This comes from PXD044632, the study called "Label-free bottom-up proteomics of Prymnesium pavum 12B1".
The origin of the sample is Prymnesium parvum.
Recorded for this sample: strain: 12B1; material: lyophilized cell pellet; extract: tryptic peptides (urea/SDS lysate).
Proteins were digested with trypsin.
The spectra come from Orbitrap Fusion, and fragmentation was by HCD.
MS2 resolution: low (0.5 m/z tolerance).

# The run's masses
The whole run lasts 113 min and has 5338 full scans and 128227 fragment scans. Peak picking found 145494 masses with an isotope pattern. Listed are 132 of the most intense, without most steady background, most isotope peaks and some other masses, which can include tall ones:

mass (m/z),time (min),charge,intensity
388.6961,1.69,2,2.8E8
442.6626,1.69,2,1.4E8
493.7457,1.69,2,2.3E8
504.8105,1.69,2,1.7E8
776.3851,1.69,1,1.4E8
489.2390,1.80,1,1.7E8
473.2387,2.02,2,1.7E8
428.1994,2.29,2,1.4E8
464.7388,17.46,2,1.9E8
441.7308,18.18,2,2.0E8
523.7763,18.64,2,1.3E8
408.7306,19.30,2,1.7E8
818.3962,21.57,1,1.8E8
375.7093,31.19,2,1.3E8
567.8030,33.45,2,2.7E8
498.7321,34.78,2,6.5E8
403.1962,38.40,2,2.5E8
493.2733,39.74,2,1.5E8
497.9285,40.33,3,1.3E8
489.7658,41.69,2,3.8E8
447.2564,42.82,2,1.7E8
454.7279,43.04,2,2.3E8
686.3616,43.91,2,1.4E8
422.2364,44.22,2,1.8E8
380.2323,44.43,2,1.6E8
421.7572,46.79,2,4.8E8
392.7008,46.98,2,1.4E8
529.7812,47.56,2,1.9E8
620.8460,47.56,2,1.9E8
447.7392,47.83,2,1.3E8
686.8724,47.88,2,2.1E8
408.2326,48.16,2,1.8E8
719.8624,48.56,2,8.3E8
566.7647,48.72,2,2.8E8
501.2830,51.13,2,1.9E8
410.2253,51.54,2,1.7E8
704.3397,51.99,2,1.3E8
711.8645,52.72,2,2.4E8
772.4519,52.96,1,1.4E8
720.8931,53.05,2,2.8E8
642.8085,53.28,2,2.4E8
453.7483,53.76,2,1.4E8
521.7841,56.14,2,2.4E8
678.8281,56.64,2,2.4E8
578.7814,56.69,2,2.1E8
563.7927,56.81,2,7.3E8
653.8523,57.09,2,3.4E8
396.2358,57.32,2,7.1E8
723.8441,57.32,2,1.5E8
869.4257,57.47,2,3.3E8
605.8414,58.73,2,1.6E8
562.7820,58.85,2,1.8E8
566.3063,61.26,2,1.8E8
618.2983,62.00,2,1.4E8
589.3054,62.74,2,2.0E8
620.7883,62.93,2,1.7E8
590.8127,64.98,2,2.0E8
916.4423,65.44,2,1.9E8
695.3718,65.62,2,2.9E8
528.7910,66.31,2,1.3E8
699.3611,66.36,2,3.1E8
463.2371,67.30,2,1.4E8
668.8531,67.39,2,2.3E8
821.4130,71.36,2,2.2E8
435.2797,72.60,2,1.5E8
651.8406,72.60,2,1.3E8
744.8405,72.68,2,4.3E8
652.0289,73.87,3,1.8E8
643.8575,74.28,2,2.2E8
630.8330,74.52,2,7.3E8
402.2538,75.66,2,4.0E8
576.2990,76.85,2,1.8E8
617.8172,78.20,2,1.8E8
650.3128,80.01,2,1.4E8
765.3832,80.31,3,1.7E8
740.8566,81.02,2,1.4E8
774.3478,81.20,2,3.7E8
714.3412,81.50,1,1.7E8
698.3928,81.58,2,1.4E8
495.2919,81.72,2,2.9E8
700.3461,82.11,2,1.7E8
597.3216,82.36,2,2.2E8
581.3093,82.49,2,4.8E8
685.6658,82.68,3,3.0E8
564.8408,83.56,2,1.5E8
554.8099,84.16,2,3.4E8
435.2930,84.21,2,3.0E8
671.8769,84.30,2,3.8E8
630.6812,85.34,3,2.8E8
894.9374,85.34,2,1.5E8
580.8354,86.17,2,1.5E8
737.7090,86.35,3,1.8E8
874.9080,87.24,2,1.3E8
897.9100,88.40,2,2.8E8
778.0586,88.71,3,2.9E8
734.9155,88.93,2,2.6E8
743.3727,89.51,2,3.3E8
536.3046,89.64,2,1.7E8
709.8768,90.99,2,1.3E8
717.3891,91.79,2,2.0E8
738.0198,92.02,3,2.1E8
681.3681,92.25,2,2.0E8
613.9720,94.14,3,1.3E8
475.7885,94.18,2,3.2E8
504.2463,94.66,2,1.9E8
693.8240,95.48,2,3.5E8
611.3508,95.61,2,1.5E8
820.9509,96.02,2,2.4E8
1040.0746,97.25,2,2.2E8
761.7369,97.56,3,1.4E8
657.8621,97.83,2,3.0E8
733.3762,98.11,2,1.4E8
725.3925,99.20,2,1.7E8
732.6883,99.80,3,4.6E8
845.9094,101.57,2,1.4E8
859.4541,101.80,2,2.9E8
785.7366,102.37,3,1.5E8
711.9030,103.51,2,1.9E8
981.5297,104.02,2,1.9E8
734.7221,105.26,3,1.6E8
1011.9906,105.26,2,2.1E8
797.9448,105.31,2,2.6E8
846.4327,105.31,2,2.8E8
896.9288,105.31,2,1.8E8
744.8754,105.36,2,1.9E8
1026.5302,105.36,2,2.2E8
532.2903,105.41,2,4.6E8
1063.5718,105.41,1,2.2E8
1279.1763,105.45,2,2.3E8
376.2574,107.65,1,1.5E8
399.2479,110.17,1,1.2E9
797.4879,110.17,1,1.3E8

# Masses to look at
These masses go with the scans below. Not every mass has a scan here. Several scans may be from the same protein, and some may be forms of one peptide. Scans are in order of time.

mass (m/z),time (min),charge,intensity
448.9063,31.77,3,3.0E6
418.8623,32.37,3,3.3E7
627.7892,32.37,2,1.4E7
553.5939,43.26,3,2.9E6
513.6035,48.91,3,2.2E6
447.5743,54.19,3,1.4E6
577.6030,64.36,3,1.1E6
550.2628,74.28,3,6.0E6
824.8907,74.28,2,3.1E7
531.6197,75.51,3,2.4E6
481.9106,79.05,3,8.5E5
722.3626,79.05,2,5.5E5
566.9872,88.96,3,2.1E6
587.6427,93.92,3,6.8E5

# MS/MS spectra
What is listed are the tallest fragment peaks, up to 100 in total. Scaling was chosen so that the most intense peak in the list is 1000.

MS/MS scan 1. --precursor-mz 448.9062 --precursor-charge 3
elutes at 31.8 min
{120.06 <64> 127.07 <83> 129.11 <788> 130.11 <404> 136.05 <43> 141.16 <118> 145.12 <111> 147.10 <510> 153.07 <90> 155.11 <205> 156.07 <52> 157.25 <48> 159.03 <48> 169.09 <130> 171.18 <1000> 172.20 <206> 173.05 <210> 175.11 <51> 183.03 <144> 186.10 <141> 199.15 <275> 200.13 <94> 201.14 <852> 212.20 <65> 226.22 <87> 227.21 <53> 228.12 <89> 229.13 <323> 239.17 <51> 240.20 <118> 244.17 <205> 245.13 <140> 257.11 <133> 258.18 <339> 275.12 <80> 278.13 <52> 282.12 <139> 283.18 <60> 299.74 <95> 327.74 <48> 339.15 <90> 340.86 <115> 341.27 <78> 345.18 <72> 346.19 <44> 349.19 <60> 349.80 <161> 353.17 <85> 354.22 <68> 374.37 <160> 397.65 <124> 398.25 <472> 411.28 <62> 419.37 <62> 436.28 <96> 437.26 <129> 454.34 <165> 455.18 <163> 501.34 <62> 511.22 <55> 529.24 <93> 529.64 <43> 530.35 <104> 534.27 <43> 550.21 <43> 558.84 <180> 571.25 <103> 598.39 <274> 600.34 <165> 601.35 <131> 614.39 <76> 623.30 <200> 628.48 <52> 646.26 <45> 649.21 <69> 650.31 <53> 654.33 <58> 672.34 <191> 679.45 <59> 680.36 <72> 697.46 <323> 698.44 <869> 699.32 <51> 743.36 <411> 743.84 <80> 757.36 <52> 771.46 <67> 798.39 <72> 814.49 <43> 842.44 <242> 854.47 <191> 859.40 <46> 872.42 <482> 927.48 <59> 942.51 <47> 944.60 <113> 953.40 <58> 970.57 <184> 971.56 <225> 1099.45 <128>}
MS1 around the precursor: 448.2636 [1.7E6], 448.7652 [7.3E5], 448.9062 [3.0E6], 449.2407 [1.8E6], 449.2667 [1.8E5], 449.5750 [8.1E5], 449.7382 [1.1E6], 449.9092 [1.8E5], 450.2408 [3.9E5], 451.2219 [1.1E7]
Fragment assignments: 201.14 -> a2 | 129.11 -> y1-H2O | 147.10 -> y1 | 229.13 -> b2 | 971.56 -> b9 | 623.30 -> y11++ | 558.84 -> y10++ | 374.37 -> y3 | 282.12 -> b3-H2O | 257.11 -> y2-H2O | 944.60 -> y8 | 571.25 -> b6 | 275.12 -> y2
First choice: VEATGLREDVQK [firm, 99%]
From: Uncharacterized protein (AB1Y20_022036, A0AB34JER3)

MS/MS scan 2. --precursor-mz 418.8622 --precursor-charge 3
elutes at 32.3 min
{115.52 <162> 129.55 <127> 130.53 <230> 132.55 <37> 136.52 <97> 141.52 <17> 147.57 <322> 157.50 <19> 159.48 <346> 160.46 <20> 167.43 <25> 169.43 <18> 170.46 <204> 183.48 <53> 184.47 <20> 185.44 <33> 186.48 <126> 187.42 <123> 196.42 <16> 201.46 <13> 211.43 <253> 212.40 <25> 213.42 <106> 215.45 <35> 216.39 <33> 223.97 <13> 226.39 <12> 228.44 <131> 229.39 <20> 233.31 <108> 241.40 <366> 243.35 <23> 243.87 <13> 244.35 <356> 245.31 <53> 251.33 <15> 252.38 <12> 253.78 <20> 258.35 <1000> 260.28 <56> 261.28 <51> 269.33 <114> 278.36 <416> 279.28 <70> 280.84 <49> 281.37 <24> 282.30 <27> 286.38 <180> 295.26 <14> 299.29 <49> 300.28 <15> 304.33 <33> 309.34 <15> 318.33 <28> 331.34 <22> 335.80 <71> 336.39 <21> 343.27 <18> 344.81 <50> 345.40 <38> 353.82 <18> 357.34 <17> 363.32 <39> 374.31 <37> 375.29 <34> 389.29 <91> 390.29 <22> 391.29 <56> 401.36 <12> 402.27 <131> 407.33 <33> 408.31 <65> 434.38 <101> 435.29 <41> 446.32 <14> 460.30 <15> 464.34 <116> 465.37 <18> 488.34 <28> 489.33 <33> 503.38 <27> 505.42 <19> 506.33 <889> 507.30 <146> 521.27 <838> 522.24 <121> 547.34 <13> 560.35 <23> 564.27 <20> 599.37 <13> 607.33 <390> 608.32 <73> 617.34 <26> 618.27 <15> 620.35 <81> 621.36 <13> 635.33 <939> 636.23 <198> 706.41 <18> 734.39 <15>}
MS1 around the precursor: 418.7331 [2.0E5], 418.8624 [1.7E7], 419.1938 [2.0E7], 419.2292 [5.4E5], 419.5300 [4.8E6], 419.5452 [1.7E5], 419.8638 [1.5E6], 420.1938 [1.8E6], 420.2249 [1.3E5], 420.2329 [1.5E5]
Fragment assignments: 635.33 -> b5 | 506.33 -> b4 | 521.27 -> y5 | 278.36 -> y2 | 636.23 -> b5 iso1 | 507.30 -> b4 iso1 | 228.44 -> b2 | 522.24 -> y5 iso1 | 464.34 -> y4 | 620.35 -> y6 | 391.29 -> b3 | 363.32 -> a3 | 374.31 -> b3-NH3 | 407.33 -> y3 | 488.34 -> b4-H2O | 465.37 -> y4 iso1 | 621.36 -> y6 iso1
First choice: ARYDEVGGEMK [firm, 99%]
From: Tr-type G domain-containing protein (AB1Y20_019518, A0AB34JRC3)

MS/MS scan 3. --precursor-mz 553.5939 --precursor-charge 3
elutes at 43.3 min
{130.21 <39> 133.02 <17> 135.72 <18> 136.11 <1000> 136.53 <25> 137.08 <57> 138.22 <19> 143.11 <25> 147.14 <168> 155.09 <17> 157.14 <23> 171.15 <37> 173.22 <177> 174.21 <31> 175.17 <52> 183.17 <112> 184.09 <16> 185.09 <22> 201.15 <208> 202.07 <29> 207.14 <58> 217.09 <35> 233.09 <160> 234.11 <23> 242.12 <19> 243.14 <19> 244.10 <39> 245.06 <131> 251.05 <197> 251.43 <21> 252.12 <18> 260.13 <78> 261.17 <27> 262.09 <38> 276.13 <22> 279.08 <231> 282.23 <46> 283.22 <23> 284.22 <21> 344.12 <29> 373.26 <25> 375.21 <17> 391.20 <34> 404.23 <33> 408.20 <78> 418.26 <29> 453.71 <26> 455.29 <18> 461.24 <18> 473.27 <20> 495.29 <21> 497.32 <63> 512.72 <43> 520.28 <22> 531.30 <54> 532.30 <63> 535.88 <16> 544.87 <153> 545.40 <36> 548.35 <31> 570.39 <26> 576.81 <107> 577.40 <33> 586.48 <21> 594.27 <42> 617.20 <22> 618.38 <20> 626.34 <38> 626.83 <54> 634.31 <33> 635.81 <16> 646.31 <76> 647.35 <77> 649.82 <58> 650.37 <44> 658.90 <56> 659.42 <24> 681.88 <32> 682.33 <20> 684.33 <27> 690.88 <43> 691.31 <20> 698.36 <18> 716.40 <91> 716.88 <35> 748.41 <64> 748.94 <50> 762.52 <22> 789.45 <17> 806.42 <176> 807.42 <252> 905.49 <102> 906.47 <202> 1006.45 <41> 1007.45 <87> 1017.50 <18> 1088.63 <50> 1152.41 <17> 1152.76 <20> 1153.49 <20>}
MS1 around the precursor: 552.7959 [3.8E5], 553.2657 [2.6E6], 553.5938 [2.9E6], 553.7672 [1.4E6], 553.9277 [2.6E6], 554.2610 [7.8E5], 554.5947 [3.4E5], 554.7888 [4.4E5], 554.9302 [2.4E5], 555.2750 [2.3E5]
Fragment assignments: 136.11 -> imm. Y | 279.08 -> b2 | 251.05 -> a2 | 147.14 -> y1 | 576.81 -> y10++ | 1007.45 -> b9-H2O | 408.20 -> b3 | 260.13 -> y2 | 690.88 -> y12++ | 626.34 -> y11++ | 634.31 -> y5 | 548.35 -> y9++ | 570.39 -> b10++ | 373.26 -> y3 | 762.52 -> y6 | 520.28 -> y4
First choice: YDEVGGEM[Oxidation]KNM[Oxidation]LIK [firm, 99%]
From: Tr-type G domain-containing protein (AB1Y20_019518, A0AB34JRC3)

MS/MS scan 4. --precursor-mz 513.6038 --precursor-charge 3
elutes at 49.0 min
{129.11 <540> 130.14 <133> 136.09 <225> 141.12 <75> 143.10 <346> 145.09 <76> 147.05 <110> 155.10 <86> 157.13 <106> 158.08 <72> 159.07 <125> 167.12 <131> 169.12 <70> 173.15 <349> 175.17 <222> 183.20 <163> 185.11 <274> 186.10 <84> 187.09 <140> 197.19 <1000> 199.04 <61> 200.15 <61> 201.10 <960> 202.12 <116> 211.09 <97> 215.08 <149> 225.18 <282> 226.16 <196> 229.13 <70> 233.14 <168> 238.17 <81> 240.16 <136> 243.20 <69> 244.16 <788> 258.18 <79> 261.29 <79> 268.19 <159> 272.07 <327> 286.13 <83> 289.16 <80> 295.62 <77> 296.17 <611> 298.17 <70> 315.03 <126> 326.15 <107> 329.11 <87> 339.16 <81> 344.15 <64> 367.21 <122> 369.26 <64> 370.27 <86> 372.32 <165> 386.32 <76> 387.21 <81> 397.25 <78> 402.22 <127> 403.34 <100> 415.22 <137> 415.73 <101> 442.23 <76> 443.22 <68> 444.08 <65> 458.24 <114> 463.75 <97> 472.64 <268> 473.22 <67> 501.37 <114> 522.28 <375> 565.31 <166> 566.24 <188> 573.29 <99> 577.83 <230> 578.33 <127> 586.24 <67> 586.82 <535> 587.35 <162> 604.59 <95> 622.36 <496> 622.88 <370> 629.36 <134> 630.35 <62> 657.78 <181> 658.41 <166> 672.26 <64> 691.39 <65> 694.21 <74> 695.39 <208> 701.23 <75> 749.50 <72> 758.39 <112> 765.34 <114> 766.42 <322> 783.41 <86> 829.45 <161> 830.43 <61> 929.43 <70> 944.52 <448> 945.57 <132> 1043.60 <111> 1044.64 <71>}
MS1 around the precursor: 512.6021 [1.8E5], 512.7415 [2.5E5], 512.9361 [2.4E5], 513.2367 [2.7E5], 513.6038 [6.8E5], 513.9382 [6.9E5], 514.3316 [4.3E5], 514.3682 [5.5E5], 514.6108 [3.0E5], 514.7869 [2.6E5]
Fragment assignments: 197.19 -> a2 | 244.16 -> y2 | 296.17 -> b3 | 129.11 -> y1-H2O | 586.82 -> y10++ | 622.36 -> y11++ | 944.52 -> y8 | 522.28 -> y9++ | 225.18 -> b2 | 472.64 -> y8++ | 657.78 -> y12++ | 372.32 -> y3 | 829.45 -> y7 | 268.19 -> a3 | 629.36 -> y5 | 945.57 -> y8 iso1 | 367.21 -> b4 | 501.37 -> y4 | 758.39 -> y6 | 1043.60 -> y9 | 147.05 -> y1 | 1044.64 -> y9 iso1 | 630.35 -> y5 iso1 | 830.43 -> y7 iso1
First choice: [Gln->pyro-Glu]-QLAAEVDAEKEKPK [firm, 99%]
From: PDZ domain-containing protein (AB1Y20_020239, A0AB34JUI5)

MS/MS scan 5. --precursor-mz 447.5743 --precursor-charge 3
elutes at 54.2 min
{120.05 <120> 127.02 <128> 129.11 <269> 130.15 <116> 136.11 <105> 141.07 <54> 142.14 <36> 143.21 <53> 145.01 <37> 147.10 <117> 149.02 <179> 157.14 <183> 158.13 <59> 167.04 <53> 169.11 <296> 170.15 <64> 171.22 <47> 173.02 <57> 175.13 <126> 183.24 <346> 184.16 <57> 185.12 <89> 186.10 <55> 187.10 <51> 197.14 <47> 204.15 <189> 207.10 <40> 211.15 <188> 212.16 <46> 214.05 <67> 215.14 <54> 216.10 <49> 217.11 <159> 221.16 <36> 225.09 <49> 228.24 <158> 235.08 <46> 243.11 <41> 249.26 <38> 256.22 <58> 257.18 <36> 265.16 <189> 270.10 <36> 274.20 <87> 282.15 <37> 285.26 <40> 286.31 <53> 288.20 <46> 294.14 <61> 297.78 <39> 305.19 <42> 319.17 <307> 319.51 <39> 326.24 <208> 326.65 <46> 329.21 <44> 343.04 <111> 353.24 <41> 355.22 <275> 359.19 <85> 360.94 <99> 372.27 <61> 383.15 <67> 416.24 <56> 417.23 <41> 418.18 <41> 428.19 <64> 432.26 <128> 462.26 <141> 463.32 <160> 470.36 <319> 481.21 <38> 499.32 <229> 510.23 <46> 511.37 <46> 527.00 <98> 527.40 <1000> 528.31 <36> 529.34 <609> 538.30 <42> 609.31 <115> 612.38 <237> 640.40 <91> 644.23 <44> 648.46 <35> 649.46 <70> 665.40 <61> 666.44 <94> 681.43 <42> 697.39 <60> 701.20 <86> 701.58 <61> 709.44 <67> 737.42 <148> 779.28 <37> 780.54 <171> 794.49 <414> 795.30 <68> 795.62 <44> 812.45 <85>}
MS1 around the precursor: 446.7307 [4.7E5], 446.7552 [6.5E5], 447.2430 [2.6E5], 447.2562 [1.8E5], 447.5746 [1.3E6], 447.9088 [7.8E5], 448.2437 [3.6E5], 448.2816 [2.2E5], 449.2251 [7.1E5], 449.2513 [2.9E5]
Fragment assignments: 527.40 -> b6 or b12++ | 529.34 -> y5-H2O | 794.49 -> b9 | 183.24 -> b2-H2O | 157.14 -> y1-H2O | 737.42 -> b8 | 432.26 -> y4 | 175.13 -> y1 | 274.20 -> y5++ | 359.19 -> y7++ | 795.30 -> b9 iso1 | 428.19 -> b5 | 288.20 -> y2
First choice: EALGGVPIGDSGLR [fair, 70%]
From: Uncharacterized protein (AB1Y20_015431, A0AB34K1E4), if the peptide is right

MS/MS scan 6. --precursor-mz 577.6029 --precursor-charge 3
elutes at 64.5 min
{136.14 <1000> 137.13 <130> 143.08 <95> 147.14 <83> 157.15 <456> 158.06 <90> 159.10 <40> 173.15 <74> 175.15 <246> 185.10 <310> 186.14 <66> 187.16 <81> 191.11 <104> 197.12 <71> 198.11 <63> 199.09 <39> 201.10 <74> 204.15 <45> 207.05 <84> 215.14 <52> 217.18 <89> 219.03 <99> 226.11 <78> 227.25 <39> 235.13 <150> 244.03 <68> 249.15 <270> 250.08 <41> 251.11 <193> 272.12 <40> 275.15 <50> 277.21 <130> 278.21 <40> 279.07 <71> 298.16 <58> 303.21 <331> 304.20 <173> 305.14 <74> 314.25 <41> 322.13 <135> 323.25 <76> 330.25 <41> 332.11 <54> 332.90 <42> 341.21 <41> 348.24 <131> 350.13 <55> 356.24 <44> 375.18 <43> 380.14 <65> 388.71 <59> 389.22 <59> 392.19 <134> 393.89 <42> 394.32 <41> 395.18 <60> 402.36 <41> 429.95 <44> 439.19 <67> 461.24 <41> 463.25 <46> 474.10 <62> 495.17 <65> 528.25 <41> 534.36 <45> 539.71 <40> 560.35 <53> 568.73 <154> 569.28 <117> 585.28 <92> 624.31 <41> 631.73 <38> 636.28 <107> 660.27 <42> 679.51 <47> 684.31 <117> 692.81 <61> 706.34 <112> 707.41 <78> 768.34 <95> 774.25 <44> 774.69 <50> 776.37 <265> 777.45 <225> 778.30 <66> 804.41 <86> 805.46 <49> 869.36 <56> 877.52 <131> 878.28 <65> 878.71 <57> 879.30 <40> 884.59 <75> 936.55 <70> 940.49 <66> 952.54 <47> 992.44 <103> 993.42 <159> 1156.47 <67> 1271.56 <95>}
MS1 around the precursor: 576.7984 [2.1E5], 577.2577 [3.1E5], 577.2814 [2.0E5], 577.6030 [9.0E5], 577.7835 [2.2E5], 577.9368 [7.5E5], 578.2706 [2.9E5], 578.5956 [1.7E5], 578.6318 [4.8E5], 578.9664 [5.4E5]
Fragment assignments: 136.14 -> imm. Y | 157.15 -> a2 or y1-H2O | 303.21 -> y2 | 185.10 -> b2 | 776.37 -> y6 | 175.15 -> y1 | 877.52 -> y7 | 348.24 -> b3 | 569.28 -> y9-H2O++ | 992.44 -> y8 | 439.19 -> y7++ | 388.71 -> y6++ | 461.24 -> b4 | 330.25 -> b3-H2O
First choice: LAYLDYDTPC[Carbamidomethyl]TDKR [firm, 99%]
From: Uncharacterized protein (AB1Y20_014540, A0AB34IB38)

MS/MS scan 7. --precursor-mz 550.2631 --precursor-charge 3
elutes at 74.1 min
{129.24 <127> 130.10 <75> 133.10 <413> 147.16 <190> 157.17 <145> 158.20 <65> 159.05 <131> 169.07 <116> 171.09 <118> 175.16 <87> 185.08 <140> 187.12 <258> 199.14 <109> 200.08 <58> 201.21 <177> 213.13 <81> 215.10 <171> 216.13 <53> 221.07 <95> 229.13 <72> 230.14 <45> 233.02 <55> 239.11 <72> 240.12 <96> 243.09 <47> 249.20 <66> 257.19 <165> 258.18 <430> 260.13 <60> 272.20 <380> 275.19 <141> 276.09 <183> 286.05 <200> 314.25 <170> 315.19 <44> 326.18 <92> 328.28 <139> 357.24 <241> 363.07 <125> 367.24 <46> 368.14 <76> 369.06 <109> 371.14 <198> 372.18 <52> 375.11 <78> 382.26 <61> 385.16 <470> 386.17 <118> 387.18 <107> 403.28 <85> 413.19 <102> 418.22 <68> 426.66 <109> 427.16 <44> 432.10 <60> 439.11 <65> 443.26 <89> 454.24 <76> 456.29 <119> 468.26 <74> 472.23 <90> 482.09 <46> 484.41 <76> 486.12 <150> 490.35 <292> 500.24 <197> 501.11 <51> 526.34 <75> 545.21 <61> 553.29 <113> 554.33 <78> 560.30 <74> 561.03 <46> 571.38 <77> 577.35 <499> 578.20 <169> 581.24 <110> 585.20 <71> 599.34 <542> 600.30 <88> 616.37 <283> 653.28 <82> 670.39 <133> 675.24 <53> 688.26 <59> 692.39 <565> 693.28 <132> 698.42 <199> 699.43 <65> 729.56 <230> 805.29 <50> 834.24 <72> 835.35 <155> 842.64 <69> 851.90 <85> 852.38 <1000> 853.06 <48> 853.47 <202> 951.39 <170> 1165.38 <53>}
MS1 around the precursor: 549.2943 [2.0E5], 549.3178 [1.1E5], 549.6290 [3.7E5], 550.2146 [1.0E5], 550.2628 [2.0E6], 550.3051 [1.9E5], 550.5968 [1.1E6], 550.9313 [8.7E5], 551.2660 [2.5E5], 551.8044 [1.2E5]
Fragment assignments: 852.38 -> y7 | 692.39 -> y6 | 599.34 -> b6 | 577.35 -> y5 | 385.16 -> b4 | 258.18 -> y2-NH3 | 272.20 -> b3 | 490.35 -> y4 | 357.24 -> a4 | 698.42 -> b7 | 147.16 -> y1 | 951.39 -> y8 | 578.20 -> y5 iso1 | 257.19 -> y2-H2O | 835.35 -> y7-NH3 | 157.17 -> b2 | 275.19 -> y2 | 693.28 -> y6 iso1 | 456.29 -> a5 | 386.17 -> b4 iso1 | 581.24 -> b6-H2O | 426.66 -> y7++ | 600.30 -> b6 iso1 | 403.28 -> y3 | 484.41 -> b5 | 560.30 -> y5-NH3 | 699.43 -> b7 iso1 | 367.24 -> b4-H2O
First choice: VGDIVDVVC[Carbamidomethyl]DSSQQK [firm, 99%]
From: 60S ribosomal protein L21 (AB1Y20_018162, A0AB34JQV8)

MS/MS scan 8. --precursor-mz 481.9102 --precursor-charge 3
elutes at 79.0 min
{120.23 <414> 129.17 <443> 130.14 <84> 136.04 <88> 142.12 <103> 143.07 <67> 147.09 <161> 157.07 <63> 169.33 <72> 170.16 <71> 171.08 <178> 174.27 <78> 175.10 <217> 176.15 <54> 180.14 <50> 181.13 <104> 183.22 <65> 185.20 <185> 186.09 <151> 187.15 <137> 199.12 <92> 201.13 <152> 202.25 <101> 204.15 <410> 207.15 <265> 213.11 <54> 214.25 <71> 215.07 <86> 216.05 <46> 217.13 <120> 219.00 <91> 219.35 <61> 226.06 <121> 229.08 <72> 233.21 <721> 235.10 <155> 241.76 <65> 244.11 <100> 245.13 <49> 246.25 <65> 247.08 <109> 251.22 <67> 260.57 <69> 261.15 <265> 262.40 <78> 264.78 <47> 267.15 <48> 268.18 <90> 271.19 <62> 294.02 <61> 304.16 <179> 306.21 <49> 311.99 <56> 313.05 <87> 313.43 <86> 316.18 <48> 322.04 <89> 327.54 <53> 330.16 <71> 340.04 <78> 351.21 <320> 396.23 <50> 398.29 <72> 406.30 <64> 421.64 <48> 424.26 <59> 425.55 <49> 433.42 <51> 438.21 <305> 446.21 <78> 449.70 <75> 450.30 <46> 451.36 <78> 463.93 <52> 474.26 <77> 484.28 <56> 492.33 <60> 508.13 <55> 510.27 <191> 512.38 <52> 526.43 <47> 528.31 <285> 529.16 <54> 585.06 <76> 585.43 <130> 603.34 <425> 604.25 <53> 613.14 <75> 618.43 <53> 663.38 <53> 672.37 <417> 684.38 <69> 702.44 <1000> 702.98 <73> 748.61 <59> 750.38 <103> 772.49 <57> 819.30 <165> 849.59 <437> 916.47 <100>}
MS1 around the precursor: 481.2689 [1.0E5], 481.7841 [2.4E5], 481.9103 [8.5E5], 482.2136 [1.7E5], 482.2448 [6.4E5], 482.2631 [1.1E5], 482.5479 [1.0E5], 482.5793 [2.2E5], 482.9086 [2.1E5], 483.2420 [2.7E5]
Fragment assignments: 129.17 -> y1-H2O | 672.37 -> y6 | 120.23 -> imm. F | 204.15 -> y2 | 351.21 -> y3 | 438.21 -> y4 | 528.31 -> b5 | 510.27 -> b5-H2O | 304.16 -> b6-H2O++ | 819.30 -> y7 | 147.09 -> y1 | 585.43 -> y5 | 916.47 -> y8 | 313.43 -> b6++ | 330.16 -> b3 | 772.49 -> b7 | 529.16 -> b5 iso1
First choice: NSKPTPFSFSFGK [firm, 99%]
From: Uncharacterized protein (AB1Y20_015074, A0AB34K0B6)

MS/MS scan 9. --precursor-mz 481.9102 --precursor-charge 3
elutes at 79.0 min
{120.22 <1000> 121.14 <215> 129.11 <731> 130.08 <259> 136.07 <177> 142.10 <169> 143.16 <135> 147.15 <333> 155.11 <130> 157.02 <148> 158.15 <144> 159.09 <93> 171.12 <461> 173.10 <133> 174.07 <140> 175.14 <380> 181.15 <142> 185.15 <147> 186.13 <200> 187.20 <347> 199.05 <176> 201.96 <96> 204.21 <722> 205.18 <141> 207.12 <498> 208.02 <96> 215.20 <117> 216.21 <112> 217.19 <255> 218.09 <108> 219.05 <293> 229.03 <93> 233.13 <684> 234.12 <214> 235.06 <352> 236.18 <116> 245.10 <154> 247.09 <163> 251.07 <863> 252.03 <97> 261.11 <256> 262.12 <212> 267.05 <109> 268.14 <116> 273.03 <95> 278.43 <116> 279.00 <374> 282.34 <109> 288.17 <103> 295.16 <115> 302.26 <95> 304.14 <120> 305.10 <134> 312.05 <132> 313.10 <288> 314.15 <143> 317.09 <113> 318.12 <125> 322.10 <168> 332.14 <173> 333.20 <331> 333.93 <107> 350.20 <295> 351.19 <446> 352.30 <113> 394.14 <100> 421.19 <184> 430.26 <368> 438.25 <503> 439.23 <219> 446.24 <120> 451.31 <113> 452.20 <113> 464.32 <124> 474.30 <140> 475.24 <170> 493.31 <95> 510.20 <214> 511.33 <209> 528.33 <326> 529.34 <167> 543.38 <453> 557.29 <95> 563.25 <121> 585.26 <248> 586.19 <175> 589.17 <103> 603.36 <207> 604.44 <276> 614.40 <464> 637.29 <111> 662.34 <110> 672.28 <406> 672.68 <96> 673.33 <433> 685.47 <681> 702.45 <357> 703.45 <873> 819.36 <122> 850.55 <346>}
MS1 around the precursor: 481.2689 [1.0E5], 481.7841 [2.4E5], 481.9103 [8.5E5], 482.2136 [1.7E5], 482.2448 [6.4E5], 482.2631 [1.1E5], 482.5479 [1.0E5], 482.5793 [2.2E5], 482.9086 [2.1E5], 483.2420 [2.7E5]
Same precursor as scan 8 and at about the same time. The peaks in common include scan 8's b5, y1, y2, y3, y4, y5, y6 and y7.
Fragment assignments: 120.22 -> imm. F | 129.11 -> y1-H2O | 204.21 -> y2 | 438.25 -> y4 | 351.19 -> y3 | 672.28 -> y6 | 430.26 -> b8++ | 147.15 -> y1 | 333.20 -> y3-H2O | 528.33 -> b5 | 585.26 -> y5 | 186.13 -> y2-H2O | 421.19 -> y4-NH3 or b8-H2O++ | 174.07 -> a2 | 819.36 -> y7 | 352.30 -> y3 iso1
First choice: NSKPTPFSFSFGK [firm, 99%]
From: Uncharacterized protein (AB1Y20_015074, A0AB34K0B6)

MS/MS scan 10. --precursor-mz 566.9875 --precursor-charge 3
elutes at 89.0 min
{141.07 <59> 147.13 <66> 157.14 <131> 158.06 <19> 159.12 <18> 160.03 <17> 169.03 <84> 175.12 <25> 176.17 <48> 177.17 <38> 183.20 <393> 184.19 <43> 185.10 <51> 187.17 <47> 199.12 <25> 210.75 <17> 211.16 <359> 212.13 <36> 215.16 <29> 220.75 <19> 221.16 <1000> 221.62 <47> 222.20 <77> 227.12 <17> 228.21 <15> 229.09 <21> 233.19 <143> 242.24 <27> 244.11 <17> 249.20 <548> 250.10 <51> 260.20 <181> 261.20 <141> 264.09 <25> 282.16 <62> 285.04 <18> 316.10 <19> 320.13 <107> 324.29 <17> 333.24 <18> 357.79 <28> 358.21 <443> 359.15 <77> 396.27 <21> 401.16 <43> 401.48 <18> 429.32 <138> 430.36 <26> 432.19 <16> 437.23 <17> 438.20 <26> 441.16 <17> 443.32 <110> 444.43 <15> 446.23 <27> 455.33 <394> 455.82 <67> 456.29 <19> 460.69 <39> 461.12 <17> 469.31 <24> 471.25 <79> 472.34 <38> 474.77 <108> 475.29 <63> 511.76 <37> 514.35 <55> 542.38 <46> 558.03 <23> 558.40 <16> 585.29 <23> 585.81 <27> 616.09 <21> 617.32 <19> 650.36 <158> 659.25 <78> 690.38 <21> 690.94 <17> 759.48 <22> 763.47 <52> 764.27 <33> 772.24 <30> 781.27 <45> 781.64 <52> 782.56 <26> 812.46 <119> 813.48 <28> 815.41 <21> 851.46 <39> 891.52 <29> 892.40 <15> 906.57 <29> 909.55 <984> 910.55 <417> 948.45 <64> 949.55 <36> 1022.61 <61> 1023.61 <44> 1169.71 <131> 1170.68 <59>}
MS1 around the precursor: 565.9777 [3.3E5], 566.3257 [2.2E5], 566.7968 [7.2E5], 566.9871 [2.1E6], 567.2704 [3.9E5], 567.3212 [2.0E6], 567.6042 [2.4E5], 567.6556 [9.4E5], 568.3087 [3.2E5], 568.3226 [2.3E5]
Fragment assignments: 221.16 -> a2 | 909.55 -> y8 | 249.20 -> b2 | 358.21 -> y6++ or y3-NH3 | 910.55 -> y8 iso1 | 455.33 -> y8++ | 260.20 -> y2 | 1169.71 -> y10 | 812.46 -> y7 | 320.13 -> b3 | 147.13 -> y1 | 1022.61 -> y9 | 1170.68 -> y10 iso1 | 1023.61 -> y9 iso1 | 891.52 -> y8-H2O | 813.48 -> y7 iso1 | 242.24 -> y2-H2O | 690.38 -> y12++ | 892.40 -> y8-H2O iso1
First choice: TFAPIFIPPSRPDLK [firm, 99%]
From: Uncharacterized protein (AB1Y20_015074, A0AB34K0B6)

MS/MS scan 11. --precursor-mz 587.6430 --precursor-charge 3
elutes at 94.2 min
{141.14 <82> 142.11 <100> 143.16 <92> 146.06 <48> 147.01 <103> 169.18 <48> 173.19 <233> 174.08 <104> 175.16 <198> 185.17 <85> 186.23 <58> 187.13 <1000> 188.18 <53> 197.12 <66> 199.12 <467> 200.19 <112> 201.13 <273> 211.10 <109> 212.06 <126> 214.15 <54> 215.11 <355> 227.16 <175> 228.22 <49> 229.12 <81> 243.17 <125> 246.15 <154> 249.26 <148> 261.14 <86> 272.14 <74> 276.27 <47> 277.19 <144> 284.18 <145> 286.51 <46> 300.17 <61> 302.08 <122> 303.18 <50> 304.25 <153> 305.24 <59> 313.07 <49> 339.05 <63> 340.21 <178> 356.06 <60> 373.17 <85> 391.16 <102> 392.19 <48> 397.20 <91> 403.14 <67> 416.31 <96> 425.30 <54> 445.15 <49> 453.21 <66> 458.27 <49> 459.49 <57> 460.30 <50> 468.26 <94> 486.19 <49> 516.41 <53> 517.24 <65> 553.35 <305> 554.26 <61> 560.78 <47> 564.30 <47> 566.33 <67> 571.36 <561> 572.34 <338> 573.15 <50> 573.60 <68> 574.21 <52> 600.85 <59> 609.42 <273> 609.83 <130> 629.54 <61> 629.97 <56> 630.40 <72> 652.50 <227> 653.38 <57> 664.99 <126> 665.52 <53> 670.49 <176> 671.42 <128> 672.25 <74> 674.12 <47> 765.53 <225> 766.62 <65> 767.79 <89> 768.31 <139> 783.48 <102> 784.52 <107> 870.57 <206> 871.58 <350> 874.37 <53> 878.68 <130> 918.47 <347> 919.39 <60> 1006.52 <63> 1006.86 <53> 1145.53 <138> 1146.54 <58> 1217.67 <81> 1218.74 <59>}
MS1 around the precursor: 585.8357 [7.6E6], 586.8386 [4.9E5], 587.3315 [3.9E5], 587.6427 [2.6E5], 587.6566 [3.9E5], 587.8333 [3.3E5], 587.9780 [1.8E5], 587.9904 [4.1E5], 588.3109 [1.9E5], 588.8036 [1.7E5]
Fragment assignments: 199.12 -> a2 | 918.47 -> y7 | 227.16 -> b2 | 768.31 -> y13++ | 1145.53 -> y10 | 147.01 -> y1 | 919.39 -> y7 iso1 | 1146.54 -> y10 iso1 | 629.97 -> y11++ | 516.41 -> y8++ | 276.27 -> y2
First choice: LLFELGGIPEREMEK [good, 90%]
From: Tr-type G domain-containing protein (AB1Y20_019518, A0AB34JRC3)

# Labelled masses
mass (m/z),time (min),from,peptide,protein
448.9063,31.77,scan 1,VEATGLREDVQK,Uncharacterized protein (A0AB34JER3)
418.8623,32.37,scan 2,ARYDEVGGEMK,Tr-type G domain-containing protein (A0AB34JRC3)
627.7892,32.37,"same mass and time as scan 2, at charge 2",ARYDEVGGEMK,Tr-type G domain-containing protein (A0AB34JRC3)
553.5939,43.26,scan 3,YDEVGGEM[Oxidation]KNM[Oxidation]LIK,Tr-type G domain-containing protein (A0AB34JRC3)
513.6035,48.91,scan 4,[Gln->pyro-Glu]-QLAAEVDAEKEKPK,PDZ domain-containing protein (A0AB34JUI5)
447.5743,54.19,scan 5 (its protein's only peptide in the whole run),EALGGVPIGDSGLR (uncertain),"Uncharacterized protein (A0AB34K1E4), if the peptide is right (rests on one peptide)"
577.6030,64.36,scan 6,LAYLDYDTPC[Carbamidomethyl]TDKR,Uncharacterized protein (A0AB34IB38)
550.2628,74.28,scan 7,VGDIVDVVC[Carbamidomethyl]DSSQQK,60S ribosomal protein L21 (A0AB34JQV8)
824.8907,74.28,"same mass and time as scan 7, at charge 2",VGDIVDVVC[Carbamidomethyl]DSSQQK,60S ribosomal protein L21 (A0AB34JQV8)
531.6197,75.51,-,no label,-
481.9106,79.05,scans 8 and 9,NSKPTPFSFSFGK,Uncharacterized protein (A0AB34K0B6)
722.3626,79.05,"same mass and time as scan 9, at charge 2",NSKPTPFSFSFGK,Uncharacterized protein (A0AB34K0B6)
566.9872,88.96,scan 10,TFAPIFIPPSRPDLK,Uncharacterized protein (A0AB34K0B6)
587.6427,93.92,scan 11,LLFELGGIPEREMEK,Tr-type G domain-containing protein (A0AB34JRC3)

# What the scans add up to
- Scans 2, 3 and 11: 3 peptides of Tr-type G domain-containing protein (AB1Y20_019518, A0AB34JRC3). These scans cover residues 29-43 and 175-190 of its 478 residues.
- Scans 8, 9 and 10: 2 peptides of Uncharacterized protein (AB1Y20_015074, A0AB34K0B6). These scans cover residues 293-307 and 352-364 of its 385 residues.